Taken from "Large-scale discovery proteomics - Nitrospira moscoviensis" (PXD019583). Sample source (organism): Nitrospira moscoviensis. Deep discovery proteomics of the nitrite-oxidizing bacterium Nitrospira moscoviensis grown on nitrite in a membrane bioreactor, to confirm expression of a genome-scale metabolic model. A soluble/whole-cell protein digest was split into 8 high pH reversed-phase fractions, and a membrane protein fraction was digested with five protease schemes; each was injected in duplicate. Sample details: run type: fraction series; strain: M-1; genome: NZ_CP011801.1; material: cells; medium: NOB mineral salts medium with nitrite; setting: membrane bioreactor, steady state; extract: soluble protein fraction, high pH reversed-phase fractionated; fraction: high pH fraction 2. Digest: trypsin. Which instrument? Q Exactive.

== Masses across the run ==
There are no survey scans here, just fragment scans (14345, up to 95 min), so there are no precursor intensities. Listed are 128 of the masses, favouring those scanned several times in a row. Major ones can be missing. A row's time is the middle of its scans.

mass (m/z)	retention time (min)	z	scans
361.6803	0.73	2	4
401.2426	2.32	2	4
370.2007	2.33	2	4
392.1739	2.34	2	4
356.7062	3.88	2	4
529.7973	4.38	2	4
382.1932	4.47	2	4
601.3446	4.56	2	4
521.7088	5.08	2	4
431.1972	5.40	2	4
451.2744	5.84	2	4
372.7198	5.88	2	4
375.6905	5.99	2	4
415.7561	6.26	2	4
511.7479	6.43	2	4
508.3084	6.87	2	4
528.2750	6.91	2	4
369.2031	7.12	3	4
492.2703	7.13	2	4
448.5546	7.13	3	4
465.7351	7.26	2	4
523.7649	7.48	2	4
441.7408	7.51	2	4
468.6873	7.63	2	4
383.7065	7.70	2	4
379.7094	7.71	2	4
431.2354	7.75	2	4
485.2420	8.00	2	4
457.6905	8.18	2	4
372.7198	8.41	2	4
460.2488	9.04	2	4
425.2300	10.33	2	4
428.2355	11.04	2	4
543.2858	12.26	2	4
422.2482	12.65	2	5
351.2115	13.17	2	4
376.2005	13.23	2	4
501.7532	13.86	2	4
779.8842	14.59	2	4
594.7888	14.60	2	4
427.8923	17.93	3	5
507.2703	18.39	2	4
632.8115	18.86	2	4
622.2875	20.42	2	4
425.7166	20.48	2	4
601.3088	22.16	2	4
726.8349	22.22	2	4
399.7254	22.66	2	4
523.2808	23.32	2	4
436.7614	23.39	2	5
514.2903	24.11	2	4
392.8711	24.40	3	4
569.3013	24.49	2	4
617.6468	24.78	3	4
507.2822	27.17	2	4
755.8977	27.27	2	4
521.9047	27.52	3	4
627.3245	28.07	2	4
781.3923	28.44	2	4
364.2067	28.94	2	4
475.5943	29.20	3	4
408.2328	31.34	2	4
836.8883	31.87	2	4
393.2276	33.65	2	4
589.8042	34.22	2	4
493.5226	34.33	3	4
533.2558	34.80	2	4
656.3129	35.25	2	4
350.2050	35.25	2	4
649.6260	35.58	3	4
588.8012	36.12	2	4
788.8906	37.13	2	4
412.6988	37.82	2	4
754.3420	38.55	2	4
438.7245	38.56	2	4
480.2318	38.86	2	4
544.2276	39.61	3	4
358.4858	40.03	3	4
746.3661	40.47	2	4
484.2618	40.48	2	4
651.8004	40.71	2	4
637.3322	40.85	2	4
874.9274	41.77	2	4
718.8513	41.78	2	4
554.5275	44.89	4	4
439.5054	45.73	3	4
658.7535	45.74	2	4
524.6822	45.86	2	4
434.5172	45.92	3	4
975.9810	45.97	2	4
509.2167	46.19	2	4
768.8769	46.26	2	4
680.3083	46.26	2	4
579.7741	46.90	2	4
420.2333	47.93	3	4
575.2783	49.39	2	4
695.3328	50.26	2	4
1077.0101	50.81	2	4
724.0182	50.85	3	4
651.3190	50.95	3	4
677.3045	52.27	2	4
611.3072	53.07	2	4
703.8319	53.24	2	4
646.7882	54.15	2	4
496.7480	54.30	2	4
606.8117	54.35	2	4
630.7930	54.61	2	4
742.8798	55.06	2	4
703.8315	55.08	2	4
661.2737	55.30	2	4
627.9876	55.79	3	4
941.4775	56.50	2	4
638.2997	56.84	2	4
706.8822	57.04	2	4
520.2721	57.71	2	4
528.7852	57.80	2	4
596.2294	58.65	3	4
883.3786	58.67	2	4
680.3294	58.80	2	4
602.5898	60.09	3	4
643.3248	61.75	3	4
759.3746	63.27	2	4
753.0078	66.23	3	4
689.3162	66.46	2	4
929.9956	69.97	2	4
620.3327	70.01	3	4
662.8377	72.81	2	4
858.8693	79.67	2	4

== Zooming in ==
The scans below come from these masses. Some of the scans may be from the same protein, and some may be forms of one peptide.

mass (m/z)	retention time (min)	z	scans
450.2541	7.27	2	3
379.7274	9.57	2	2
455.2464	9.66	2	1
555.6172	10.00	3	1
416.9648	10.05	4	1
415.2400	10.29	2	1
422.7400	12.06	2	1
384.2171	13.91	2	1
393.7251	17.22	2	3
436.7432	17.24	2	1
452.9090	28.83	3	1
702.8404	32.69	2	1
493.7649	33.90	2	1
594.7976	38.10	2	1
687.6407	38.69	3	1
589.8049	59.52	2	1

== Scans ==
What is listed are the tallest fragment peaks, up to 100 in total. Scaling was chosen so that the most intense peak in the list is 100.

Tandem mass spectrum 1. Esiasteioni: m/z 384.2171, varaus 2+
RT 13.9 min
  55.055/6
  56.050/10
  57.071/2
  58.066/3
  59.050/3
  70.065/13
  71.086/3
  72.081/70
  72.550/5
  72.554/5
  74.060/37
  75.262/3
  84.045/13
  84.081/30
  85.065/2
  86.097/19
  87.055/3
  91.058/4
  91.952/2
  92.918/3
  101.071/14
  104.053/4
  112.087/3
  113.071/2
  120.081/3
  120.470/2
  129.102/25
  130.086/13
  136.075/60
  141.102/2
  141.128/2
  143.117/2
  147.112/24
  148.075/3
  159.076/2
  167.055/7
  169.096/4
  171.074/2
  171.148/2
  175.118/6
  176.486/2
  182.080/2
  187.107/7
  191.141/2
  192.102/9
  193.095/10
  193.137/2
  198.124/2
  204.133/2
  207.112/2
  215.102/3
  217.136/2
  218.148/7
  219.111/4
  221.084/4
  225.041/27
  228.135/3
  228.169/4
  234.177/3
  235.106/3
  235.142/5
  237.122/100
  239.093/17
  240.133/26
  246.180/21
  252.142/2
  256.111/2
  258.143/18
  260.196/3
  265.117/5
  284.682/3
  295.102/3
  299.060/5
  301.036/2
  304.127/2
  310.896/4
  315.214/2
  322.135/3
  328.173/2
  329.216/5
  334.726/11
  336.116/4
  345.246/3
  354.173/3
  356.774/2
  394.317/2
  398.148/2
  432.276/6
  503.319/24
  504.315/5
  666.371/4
Best candidate: TYASVVK
Certainty: 99%
Source protein: UDP-glucose/GDP-mannose dehydrogenase family protein (NITMOv2_3370, A0A0K2GGL3)
What each peak is: 72.08 = immonium V, 74.06 = a1, 84.08 = immonium K-NH3, 129.10 = y1-H2O, 130.09 = y1-NH3, 136.08 = immonium Y, 147.11 = y1, 159.08 = internal AS, 169.10 = internal SV-H2O, 187.11 = internal SV, 207.11 = internal YA-CO, 228.17 = y2-H2O, 235.11 = internal YA, 237.12 = a2, 240.13 = internal ASV-H2O, 246.18 = y2, 258.14 = internal ASV, 265.12 = b2, 304.13 = internal YAS-H2O, 322.14 = internal YAS, 345.25 = y3, 432.28 = y4, 503.32 = y5, 666.37 = y6

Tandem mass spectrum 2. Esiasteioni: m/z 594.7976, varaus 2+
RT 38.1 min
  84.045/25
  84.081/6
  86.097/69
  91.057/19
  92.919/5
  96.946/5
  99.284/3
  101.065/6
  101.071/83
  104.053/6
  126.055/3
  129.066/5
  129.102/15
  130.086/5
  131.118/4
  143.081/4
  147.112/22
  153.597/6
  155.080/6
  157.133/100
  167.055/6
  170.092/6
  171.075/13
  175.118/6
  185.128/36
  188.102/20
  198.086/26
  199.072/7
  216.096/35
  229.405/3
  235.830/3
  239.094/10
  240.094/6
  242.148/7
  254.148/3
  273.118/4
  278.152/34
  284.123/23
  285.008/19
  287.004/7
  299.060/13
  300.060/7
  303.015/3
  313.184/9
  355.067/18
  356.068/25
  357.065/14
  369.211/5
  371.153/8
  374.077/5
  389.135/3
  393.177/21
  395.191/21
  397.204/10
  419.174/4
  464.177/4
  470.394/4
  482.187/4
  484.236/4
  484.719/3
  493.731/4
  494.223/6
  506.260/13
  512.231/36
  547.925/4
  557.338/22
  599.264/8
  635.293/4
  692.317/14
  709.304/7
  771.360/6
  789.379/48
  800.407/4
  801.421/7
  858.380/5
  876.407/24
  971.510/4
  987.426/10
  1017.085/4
Best candidate: ALQSPGEIDMK
Certainty: 99%
Source protein: DNA topoisomerase 1 (topA, A0A0K2G8P4)
What each peak is: 84.05 = immonium E-H2O, 84.08 = immonium K-NH3, 86.10 = immonium L/I, 101.07 = immonium Q, 104.05 = immonium M, 129.10 = y1-H2O, 130.09 = y1-NH3, 147.11 = y1, 155.08 = internal PG, 157.13 = a2, 185.13 = b2, 188.10 = internal QS-CO, 198.09 = internal QS-H2O, 216.10 = internal QS, 242.15 = internal LQ, 278.15 = y2, 284.12 = internal PGE, 313.18 = b3, 371.15 = internal SPGE, 393.18 = y3, 395.19 = y7^2+, 397.20 = internal PGEI, 493.73 = y9-H2O^2+, 494.22 = y9-NH3^2+, 506.26 = y4, 512.23 = internal PGEID, 692.32 = y6, 771.36 = y7-H2O, 789.38 = y7, 876.41 = y8

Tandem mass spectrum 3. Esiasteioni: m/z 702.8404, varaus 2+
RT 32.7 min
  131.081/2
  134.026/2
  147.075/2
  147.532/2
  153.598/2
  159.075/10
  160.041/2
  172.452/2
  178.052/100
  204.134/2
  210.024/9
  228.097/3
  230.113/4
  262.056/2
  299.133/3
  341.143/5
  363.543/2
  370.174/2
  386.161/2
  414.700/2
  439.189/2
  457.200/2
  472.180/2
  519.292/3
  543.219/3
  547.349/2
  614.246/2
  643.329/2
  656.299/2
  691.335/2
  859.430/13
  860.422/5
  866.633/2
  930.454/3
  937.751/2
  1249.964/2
Best candidate: TGASSAAPAGDMALGK
Certainty: 90%
Source protein: Uncharacterized protein (NITMOv2_3651, A0A0K2GGF5)
What each peak is: 131.08 = a2, 159.08 = b2, 204.13 = y2, 230.11 = b3, 299.13 = b4-H2O, 341.14 = internal PAGD, 386.16 = b5-H2O, 457.20 = b6-H2O, 472.18 = internal PAGDM, 519.29 = y5, 543.22 = internal PAGDMA, 691.34 = y7, 859.43 = y9, 930.45 = y10

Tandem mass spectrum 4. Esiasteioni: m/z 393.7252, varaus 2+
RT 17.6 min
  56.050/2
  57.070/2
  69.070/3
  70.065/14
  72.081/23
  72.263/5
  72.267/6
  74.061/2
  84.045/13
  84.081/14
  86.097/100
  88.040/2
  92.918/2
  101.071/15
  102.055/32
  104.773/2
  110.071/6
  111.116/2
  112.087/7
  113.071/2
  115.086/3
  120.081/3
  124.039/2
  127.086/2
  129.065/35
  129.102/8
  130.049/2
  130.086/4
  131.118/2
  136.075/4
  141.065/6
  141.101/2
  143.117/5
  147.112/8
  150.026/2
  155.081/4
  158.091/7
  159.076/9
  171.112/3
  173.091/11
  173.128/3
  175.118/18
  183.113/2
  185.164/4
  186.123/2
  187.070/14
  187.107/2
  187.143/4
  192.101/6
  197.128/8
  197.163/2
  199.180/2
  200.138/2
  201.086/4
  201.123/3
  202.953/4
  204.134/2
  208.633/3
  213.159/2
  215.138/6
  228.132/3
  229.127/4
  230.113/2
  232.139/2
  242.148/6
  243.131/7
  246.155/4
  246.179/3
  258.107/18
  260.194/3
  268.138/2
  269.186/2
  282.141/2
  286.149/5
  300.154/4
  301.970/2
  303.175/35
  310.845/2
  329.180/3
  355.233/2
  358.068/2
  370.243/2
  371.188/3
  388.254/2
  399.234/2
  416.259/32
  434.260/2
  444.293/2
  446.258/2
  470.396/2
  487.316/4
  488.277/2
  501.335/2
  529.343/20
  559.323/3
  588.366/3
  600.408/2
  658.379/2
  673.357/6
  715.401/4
Best candidate: AGELIGAR
Certainty: 99%
Source protein: DNA 3'-5' helicase (NITMOv2_1186, A0A0K2G9J8)
What each peak is: 84.05 = immonium E-H2O, 86.10 = immonium L/I, 101.07 = a2, 102.06 = immonium E, 112.09 = immonium R-NH3, 129.07 = b2, 143.12 = internal IG-CO, 158.09 = y1-NH3, 159.08 = internal GE-CO, 171.11 = internal IG, 175.12 = y1, 187.07 = internal GE, 208.63 = y4^2+, 215.14 = internal EL-CO, 229.13 = y2-NH3, 230.11 = a3, 242.15 = internal IGA, 243.13 = internal EL, 246.16 = y2, 258.11 = b3, 282.14 = internal GEL-H2O, 286.15 = y3-NH3, 300.15 = internal GEL, 303.18 = y3, 355.23 = internal LIGA, 371.19 = b4, 399.23 = y4-NH3, 416.26 = y4, 529.34 = y5, 658.38 = y6, 715.40 = y7

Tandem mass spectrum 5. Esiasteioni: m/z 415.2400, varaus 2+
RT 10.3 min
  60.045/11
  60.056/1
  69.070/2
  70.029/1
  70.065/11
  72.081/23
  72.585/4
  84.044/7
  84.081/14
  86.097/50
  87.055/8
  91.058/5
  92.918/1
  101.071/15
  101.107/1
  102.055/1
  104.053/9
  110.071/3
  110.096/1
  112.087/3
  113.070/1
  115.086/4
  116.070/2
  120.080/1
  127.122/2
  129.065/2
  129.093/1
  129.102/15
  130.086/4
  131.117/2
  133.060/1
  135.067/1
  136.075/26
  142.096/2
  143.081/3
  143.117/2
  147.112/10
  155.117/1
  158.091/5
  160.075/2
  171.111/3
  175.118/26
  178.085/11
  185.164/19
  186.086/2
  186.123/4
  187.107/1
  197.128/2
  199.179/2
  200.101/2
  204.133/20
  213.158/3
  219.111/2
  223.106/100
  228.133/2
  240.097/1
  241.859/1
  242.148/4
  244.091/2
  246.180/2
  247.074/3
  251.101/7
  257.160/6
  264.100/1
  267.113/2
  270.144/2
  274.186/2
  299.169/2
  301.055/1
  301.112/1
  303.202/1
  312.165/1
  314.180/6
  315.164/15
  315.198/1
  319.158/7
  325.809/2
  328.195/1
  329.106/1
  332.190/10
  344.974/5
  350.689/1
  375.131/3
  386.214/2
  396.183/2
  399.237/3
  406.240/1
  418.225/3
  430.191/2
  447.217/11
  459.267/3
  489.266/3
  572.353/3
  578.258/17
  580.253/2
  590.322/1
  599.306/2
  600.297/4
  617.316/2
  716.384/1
Best candidate: IVQAVDGK
Certainty: 99%
Source protein: DNA topoisomerase 1 (topA, A0A0K2G8P4)
What each peak is: 72.08 = immonium V, 84.04 = immonium Q-NH3, 84.08 = immonium K-NH3, 86.10 = immonium L/I, 101.07 = immonium Q, 101.11 = immonium K, 129.10 = y1-H2O, 130.09 = y1-NH3, 147.11 = y1, 185.16 = a2, 186.12 = y2-H2O, 187.11 = y2-NH3, 204.13 = y2, 213.16 = b2, 299.17 = internal VQA, 319.16 = y3, 406.24 = precursor-H2O^2+, 418.23 = y4, 489.27 = y5, 599.31 = y6-H2O, 600.30 = y6-NH3, 617.32 = y6, 716.38 = y7

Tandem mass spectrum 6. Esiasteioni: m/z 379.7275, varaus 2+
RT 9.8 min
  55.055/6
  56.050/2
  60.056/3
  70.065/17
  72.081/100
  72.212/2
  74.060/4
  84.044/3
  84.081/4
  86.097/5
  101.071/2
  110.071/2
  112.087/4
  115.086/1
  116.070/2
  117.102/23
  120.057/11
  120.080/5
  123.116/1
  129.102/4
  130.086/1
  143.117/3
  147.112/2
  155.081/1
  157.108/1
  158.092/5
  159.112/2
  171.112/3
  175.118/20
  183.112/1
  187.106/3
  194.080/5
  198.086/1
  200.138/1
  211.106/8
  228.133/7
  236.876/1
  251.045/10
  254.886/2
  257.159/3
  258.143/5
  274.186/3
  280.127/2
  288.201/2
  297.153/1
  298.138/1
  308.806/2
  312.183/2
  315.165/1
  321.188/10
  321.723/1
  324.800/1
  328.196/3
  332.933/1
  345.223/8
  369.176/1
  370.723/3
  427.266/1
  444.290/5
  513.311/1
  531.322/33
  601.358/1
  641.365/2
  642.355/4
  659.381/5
Best candidate: VQSVAVR
Certainty: 99%
Source protein: DNA topoisomerase 1 (topA, A0A0K2G8P4)
What each peak is: 72.08 = immonium V, 84.04 = immonium Q-NH3, 101.07 = immonium Q, 112.09 = immonium R-NH3, 143.12 = internal VA-CO, 157.11 = y1-H2O, 158.09 = y1-NH3, 159.11 = internal SV-CO, 171.11 = internal VA, 175.12 = y1, 187.11 = internal SV, 200.14 = a2, 211.11 = b2-NH3, 228.13 = b2, 257.16 = y2-NH3, 258.14 = internal SVA, 274.19 = y2, 297.15 = b3-H2O, 298.14 = b3-NH3, 315.17 = b3, 321.19 = y6-H2O^2+, 328.20 = y3-NH3, 345.22 = y3, 370.72 = precursor-H2O^2+, 427.27 = y4-NH3, 444.29 = y4, 513.31 = y5-H2O, 531.32 = y5, 641.37 = y6-H2O, 642.36 = y6-NH3, 659.38 = y6

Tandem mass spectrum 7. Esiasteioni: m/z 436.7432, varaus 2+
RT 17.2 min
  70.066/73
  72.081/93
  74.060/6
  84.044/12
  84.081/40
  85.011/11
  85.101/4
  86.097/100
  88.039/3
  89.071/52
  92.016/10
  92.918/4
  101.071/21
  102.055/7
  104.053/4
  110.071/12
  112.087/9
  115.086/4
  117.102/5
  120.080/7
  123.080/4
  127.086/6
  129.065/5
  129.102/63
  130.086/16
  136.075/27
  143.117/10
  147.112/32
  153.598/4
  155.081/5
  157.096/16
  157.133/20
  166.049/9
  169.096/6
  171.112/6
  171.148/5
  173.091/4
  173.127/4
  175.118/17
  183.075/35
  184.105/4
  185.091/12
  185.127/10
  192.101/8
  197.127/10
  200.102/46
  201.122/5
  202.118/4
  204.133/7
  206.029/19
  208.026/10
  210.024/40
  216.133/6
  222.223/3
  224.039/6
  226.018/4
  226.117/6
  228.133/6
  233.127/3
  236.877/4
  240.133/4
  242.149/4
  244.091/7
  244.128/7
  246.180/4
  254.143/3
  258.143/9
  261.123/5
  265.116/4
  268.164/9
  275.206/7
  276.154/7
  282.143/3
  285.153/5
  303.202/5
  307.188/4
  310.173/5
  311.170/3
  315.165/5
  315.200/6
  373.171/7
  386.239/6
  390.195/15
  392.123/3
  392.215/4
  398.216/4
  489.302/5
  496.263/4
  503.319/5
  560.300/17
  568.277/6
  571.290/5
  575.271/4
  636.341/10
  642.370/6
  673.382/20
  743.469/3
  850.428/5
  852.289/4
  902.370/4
Best candidate: AQLGLNEK
Certainty: 98%
Source protein: DNA 3'-5' helicase (NITMOv2_1186, A0A0K2G9J8)
What each peak is: 84.04 = immonium E-H2O, 84.08 = immonium K-NH3, 86.10 = immonium L/I, 101.07 = immonium Q, 102.06 = immonium E, 129.10 = y1-H2O, 130.09 = y1-NH3, 147.11 = y1, 183.08 = b2-NH3, 200.10 = b2, 258.14 = y2-H2O, 276.15 = y2, 285.15 = internal GLN, 373.17 = y3-NH3, 390.20 = y3, 392.22 = y7-H2O^2+, 560.30 = y5, 673.38 = y6

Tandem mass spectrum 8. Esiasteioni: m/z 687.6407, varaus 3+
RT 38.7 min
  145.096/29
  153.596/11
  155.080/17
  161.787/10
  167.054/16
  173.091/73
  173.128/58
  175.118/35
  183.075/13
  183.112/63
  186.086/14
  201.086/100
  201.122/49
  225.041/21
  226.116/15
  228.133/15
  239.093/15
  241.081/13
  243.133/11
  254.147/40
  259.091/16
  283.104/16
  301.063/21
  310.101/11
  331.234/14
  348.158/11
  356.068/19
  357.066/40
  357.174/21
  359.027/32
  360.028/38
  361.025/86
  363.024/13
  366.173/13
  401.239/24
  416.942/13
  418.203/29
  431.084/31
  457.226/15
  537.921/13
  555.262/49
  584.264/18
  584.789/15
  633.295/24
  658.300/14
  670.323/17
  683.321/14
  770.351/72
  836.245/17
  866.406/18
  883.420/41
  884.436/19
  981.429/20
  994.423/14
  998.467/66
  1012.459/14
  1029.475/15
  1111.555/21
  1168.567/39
Best candidate: VTAEEESM[Oxidation]GLDLSQHNER
Certainty: 99%
Source protein: Ammonium transporter (amtB, A0A0K2G9S4)
What each peak is: 173.13 = a2, 175.12 = y1, 183.11 = b2-H2O, 201.12 = b2, 254.15 = b3-H2O, 418.20 = y3, 555.26 = y4, 584.79 = y10^2+, 658.30 = y11^2+, 683.32 = y5, 770.35 = y6, 866.41 = y7-NH3, 981.43 = y17^2+, 998.47 = y8, 1111.56 = y9, 1168.57 = y10

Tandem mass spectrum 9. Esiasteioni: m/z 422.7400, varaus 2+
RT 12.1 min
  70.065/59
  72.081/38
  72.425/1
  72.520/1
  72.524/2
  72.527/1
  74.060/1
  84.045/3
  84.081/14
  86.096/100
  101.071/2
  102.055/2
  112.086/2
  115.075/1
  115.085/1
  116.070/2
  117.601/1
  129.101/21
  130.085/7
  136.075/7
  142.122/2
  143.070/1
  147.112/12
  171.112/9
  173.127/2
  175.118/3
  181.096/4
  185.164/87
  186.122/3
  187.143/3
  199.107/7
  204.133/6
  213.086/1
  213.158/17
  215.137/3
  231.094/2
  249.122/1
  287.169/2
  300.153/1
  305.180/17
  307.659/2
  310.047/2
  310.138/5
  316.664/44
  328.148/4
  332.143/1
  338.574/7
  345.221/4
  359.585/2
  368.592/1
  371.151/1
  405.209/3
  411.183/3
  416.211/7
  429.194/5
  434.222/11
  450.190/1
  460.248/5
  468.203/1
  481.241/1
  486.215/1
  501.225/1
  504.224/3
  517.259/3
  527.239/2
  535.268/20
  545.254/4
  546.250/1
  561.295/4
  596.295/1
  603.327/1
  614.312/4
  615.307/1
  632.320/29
Best candidate: LVPTETGK
Certainty: 99%
Source protein: DNA topoisomerase 1 (topA, A0A0K2G8P4)
What each peak is: 70.07 = immonium P, 72.08 = immonium V, 74.06 = immonium T, 84.05 = immonium E-H2O, 84.08 = immonium K-NH3, 86.10 = immonium L/I, 102.06 = immonium E, 129.10 = y1-H2O, 130.09 = y1-NH3, 147.11 = y1, 171.11 = internal PT-CO, 181.10 = internal PT-H2O, 185.16 = a2, 186.12 = y2-H2O, 199.11 = internal PT, 204.13 = y2, 213.09 = internal TE-H2O, 213.16 = b2, 231.09 = internal TE, 287.17 = y3-H2O, 305.18 = y3, 307.66 = y6-H2O^2+, 310.14 = internal PTE-H2O, 316.66 = y6^2+, 328.15 = internal PTE, 332.14 = internal TET, 416.21 = y4-H2O, 429.19 = internal PTET, 434.22 = y4, 486.22 = internal PTETG, 517.26 = y5-H2O, 535.27 = y5, 614.31 = y6-H2O, 632.32 = y6

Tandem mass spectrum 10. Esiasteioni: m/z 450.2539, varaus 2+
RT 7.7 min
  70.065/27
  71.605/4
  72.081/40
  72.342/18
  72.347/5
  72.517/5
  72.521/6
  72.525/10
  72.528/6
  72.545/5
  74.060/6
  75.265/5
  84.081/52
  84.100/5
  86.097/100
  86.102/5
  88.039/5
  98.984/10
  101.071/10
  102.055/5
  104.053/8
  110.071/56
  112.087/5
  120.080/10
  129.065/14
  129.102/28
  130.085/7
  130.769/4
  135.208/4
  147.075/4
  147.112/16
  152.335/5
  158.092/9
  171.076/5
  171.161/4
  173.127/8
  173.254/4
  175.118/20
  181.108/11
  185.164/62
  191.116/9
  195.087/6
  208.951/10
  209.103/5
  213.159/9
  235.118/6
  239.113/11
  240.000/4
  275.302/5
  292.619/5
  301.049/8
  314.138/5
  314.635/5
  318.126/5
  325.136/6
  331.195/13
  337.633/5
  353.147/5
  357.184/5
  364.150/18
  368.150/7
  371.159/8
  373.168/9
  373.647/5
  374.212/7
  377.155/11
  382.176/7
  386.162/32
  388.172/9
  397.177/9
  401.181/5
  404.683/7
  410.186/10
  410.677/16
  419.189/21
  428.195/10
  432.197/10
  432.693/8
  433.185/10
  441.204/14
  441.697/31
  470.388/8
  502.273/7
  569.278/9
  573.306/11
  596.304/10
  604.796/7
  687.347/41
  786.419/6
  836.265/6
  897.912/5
Best candidate: LVNAQQAR
Certainty: 99%
Source protein: DNA topoisomerase 1 (topA, A0A0K2G8P4)
What each peak is: 72.08 = immonium V, 86.10 = immonium L/I, 101.07 = immonium Q, 112.09 = immonium R-NH3, 158.09 = y1-NH3, 175.12 = y1, 185.16 = a2, 213.16 = b2, 357.18 = y3-NH3, 374.21 = y3, 502.27 = y4, 573.31 = y5, 687.35 = y6, 786.42 = y7

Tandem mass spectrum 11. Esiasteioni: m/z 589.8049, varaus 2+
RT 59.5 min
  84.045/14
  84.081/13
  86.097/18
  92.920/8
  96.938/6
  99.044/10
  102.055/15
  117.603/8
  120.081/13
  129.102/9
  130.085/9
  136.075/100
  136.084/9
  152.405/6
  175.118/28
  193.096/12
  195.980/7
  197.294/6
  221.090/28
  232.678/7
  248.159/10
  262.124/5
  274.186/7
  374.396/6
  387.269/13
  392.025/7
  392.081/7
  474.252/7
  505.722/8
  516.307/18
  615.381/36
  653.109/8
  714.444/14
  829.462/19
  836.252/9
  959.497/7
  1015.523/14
Best candidate: YGEDVVELVR
Certainty: 99%
Source protein: Tetratricopeptide repeat protein (NITMOv2_1818, A0A0K2GBB6)
What each peak is: 84.05 = immonium E-H2O, 86.10 = immonium L/I, 102.06 = immonium E, 136.08 = immonium Y, 175.12 = y1, 193.10 = a2, 221.09 = b2, 274.19 = y2, 387.27 = y3, 516.31 = y4, 615.38 = y5, 714.44 = y6, 829.46 = y7, 1015.52 = y9

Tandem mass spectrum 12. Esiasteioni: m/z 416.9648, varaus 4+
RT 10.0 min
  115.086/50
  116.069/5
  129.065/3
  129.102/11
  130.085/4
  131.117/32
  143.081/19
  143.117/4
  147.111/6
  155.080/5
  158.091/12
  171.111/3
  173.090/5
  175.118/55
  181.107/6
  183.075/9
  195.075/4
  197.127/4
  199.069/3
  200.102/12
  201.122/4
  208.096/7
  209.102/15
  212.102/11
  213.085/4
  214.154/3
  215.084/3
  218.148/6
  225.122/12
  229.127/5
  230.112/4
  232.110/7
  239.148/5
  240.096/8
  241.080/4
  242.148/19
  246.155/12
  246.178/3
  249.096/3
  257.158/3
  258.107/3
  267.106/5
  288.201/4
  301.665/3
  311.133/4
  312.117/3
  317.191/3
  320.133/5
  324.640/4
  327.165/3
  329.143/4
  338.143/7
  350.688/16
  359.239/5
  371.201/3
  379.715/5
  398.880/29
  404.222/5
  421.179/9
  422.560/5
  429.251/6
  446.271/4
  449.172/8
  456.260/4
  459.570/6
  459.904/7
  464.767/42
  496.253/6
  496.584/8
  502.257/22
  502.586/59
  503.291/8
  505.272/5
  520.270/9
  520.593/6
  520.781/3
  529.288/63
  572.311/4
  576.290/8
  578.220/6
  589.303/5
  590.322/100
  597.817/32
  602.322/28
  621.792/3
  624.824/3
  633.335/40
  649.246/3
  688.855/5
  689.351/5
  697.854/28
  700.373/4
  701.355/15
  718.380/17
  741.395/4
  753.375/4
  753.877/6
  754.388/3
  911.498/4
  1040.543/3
Best candidate: AAQEAHEAVRPTSAAR
Certainty: 99%
Source protein: DNA topoisomerase 1 (topA, A0A0K2G8P4)
What each peak is: 115.09 = a2, 143.08 = b2, 143.12 = internal AV-CO, 158.09 = y1-NH3, 171.11 = internal AV, 175.12 = y1, 181.11 = internal AH-CO, 200.10 = internal AQ, 209.10 = internal AH, 212.10 = internal SAA-H2O, 229.13 = y2-NH3, 230.11 = internal SAA, 240.10 = internal QE-H2O, 246.16 = y2, 249.10 = internal HE-H2O, 258.11 = internal QE, 267.11 = internal HE, 301.67 = y6^2+, 311.13 = internal AQE-H2O, 317.19 = y3, 320.13 = internal EAH-H2O, 329.14 = internal AQE, 338.14 = internal EAH, 371.20 = y7-NH3^2+, 379.72 = y7^2+, 398.88 = y11^3+, 404.22 = y4, 422.56 = y12^3+, 429.25 = y8^2+, 464.77 = y9^2+, 505.27 = y5, 529.29 = y10^2+, 589.30 = y11-NH3^2+, 597.82 = y11^2+, 602.32 = y6, 624.82 = y12-NH3^2+, 633.34 = y12^2+, 688.86 = y13-H2O^2+, 689.35 = y13-H2O^2+ isotope, 697.85 = y13^2+, 741.40 = y7-NH3, 753.38 = y14-NH3^2+, 753.88 = y14-NH3^2+ isotope, 911.50 = y9-NH3, 1040.54 = y10-NH3

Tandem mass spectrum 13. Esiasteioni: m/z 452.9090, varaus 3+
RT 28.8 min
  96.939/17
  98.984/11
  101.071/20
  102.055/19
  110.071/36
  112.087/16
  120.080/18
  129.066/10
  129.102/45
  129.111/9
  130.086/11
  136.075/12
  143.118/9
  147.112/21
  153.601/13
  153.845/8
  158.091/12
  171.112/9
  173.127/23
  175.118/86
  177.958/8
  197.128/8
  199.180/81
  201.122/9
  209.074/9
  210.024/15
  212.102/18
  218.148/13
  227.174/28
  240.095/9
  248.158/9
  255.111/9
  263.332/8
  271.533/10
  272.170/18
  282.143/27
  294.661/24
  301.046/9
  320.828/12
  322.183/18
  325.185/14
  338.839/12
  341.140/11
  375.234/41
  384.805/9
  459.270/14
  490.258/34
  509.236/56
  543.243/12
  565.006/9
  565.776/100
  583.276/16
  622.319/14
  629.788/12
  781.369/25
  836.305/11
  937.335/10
Best candidate: LLLGEQDEAGRR
Certainty: 90%
Source protein: Tetratricopeptide repeat protein (NITMOv2_1818, A0A0K2GBB6)
What each peak is: 101.07 = immonium Q, 102.06 = immonium E, 112.09 = immonium R-NH3, 129.11 = immonium R, 158.09 = y1-NH3, 175.12 = y1, 199.18 = a2, 227.17 = b2, 294.66 = y5^2+, 459.27 = y4, 509.24 = y9^2+, 565.78 = y10^2+, 622.32 = y11^2+

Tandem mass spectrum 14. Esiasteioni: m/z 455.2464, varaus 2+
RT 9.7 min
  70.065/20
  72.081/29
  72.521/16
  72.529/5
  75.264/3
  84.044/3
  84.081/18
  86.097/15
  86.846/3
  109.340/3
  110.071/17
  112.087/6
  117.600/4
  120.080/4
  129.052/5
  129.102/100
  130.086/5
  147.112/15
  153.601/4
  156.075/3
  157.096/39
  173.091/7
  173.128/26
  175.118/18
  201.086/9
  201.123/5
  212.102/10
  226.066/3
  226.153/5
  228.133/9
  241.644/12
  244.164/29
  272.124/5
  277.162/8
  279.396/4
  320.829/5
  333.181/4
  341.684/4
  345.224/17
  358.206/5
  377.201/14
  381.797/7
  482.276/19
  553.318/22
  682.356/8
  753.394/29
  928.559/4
Best candidate: GVAEAHGLR
Certainty: 99%
Source protein: Alanine dehydrogenase (ald, A0A0K2G9F4)
What each peak is: 72.08 = immonium V, 84.04 = immonium E-H2O, 86.10 = immonium L/I, 110.07 = immonium H, 112.09 = immonium R-NH3, 129.10 = a2, 157.10 = b2, 173.09 = internal AE-CO, 175.12 = y1, 201.09 = internal AE, 228.13 = b3, 241.64 = y4^2+, 272.12 = internal AEA, 277.16 = y5^2+, 341.68 = y6^2+, 345.22 = y3, 377.20 = y7^2+, 482.28 = y4, 553.32 = y5, 682.36 = y6, 753.39 = y7

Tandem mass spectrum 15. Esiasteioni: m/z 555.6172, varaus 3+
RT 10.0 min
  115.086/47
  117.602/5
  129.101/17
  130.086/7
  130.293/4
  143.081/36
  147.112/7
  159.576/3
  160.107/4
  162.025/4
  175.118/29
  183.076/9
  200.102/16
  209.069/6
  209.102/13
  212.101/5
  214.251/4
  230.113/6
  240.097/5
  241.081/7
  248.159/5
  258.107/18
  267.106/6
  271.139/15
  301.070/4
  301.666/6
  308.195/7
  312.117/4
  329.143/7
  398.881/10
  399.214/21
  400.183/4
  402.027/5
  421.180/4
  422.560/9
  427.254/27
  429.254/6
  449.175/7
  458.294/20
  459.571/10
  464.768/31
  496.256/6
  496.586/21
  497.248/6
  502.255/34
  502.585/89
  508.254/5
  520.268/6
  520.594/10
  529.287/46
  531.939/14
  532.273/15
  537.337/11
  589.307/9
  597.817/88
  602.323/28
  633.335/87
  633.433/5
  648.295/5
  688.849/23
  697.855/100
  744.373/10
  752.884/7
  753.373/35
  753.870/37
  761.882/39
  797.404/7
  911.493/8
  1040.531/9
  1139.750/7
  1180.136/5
The same neutral mass as scan 12, in a different charge state and at about the same time. The peaks in common include scan 12's y6, y6^2+, y8^2+, y9^2+, y10^2+, y11^2+, y12^2+ and y13^2+.
Best candidate: AAQEAHEAVRPTSAAR
Certainty: 99%
Source protein: DNA topoisomerase 1 (topA, A0A0K2G8P4)
What each peak is: 115.09 = a2, 143.08 = b2, 175.12 = y1, 200.10 = internal AQ, 209.10 = internal AH, 212.10 = internal SAA-H2O, 230.11 = internal SAA, 240.10 = internal QE-H2O, 258.11 = internal QE, 267.11 = internal HE, 271.14 = b3, 301.67 = y6^2+, 329.14 = internal AQE, 400.18 = b4, 429.25 = y8^2+, 464.77 = y9^2+, 529.29 = y10^2+, 531.94 = y15^3+, 532.27 = y15^3+ isotope, 589.31 = y11-NH3^2+, 597.82 = y11^2+, 602.32 = y6, 633.34 = y12^2+, 688.85 = y13-H2O^2+, 697.86 = y13^2+, 752.88 = y14-H2O^2+, 753.37 = y14-NH3^2+, 753.87 = y14-NH3^2+ isotope, 761.88 = y14^2+, 797.40 = y15^2+, 911.49 = y9-NH3

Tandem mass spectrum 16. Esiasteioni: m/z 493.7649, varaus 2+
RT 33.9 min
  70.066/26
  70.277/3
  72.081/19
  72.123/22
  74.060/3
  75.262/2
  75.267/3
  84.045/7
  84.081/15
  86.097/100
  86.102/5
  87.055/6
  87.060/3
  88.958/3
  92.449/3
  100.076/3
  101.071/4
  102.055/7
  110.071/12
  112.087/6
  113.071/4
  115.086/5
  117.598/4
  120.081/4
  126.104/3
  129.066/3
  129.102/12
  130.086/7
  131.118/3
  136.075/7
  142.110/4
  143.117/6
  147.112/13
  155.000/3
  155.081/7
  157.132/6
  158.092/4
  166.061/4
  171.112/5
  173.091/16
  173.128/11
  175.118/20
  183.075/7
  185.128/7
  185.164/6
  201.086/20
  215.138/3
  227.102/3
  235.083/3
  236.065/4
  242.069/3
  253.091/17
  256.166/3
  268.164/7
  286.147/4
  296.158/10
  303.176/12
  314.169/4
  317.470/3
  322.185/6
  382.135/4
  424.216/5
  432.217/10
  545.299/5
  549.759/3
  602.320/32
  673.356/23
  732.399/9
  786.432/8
Best candidate: EALAGLEGAR
Certainty: 99%
Source protein: Putative chemiosmotic efflux system B protein C (NITMOv2_1929, A0A0K2GBM1)
What each peak is: 84.05 = immonium E-H2O, 86.10 = immonium L/I, 101.07 = internal AG-CO, 102.06 = a1, 112.09 = immonium R-NH3, 129.07 = internal AG, 143.12 = internal GL-CO, 157.13 = internal AL-CO, 158.09 = y1-NH3, 171.11 = internal GL, 173.09 = a2, 175.12 = y1, 183.08 = b2-H2O, 185.13 = internal AL, 201.09 = b2, 256.17 = internal ALA, 286.15 = y3-NH3, 296.16 = b3-H2O, 303.18 = y3, 314.17 = b3, 424.22 = b5-H2O, 432.22 = y4, 545.30 = y5, 602.32 = y6, 673.36 = y7, 786.43 = y8

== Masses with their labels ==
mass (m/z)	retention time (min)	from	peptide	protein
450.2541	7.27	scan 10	LVNAQQAR	topA
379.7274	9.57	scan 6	VQSVAVR	topA
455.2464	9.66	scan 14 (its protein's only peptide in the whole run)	GVAEAHGLR	ald (rests on one peptide)
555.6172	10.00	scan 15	AAQEAHEAVRPTSAAR	topA
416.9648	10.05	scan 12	AAQEAHEAVRPTSAAR	topA
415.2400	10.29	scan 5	IVQAVDGK	topA
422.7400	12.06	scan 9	LVPTETGK	topA
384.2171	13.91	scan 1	TYASVVK	UDP-glucose/GDP-mannose dehydrogenase family protein (A0A0K2GGL3)
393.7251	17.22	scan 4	AGELIGAR	DNA 3'-5' helicase (A0A0K2G9J8)
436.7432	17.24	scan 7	AQLGLNEK	DNA 3'-5' helicase (A0A0K2G9J8)
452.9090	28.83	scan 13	LLLGEQDEAGRR	Tetratricopeptide repeat protein (A0A0K2GBB6)
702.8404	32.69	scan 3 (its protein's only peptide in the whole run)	TGASSAAPAGDMALGK	Uncharacterized protein (A0A0K2GGF5) (rests on one peptide)
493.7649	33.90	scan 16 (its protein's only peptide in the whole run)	EALAGLEGAR	Putative chemiosmotic efflux system B protein C (A0A0K2GBM1) (rests on one peptide)
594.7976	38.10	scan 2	ALQSPGEIDMK	topA
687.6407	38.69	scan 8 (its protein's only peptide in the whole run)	VTAEEESM[Oxidation]GLDLSQHNER	amtB (rests on one peptide)
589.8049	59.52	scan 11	YGEDVVELVR	Tetratricopeptide repeat protein (A0A0K2GBB6)

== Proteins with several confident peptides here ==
- Scans 2, 5, 6, 9, 10, 12 and 15: 6 peptides of DNA topoisomerase 1 (topA, A0A0K2G8P4). These scans cover residues 127-145, 173-179, 234-241, 346-361 and 531-538 of its 780 residues.
- Scans 4 and 7: 2 peptides of DNA 3'-5' helicase (NITMOv2_1186, A0A0K2G9J8). These scans cover residues 93-100 and 147-154 of its 672 residues.
- Scans 11 and 13: 2 peptides of Tetratricopeptide repeat protein (NITMOv2_1818, A0A0K2GBB6). These scans cover residues 394-403 and 455-466 of its 479 residues.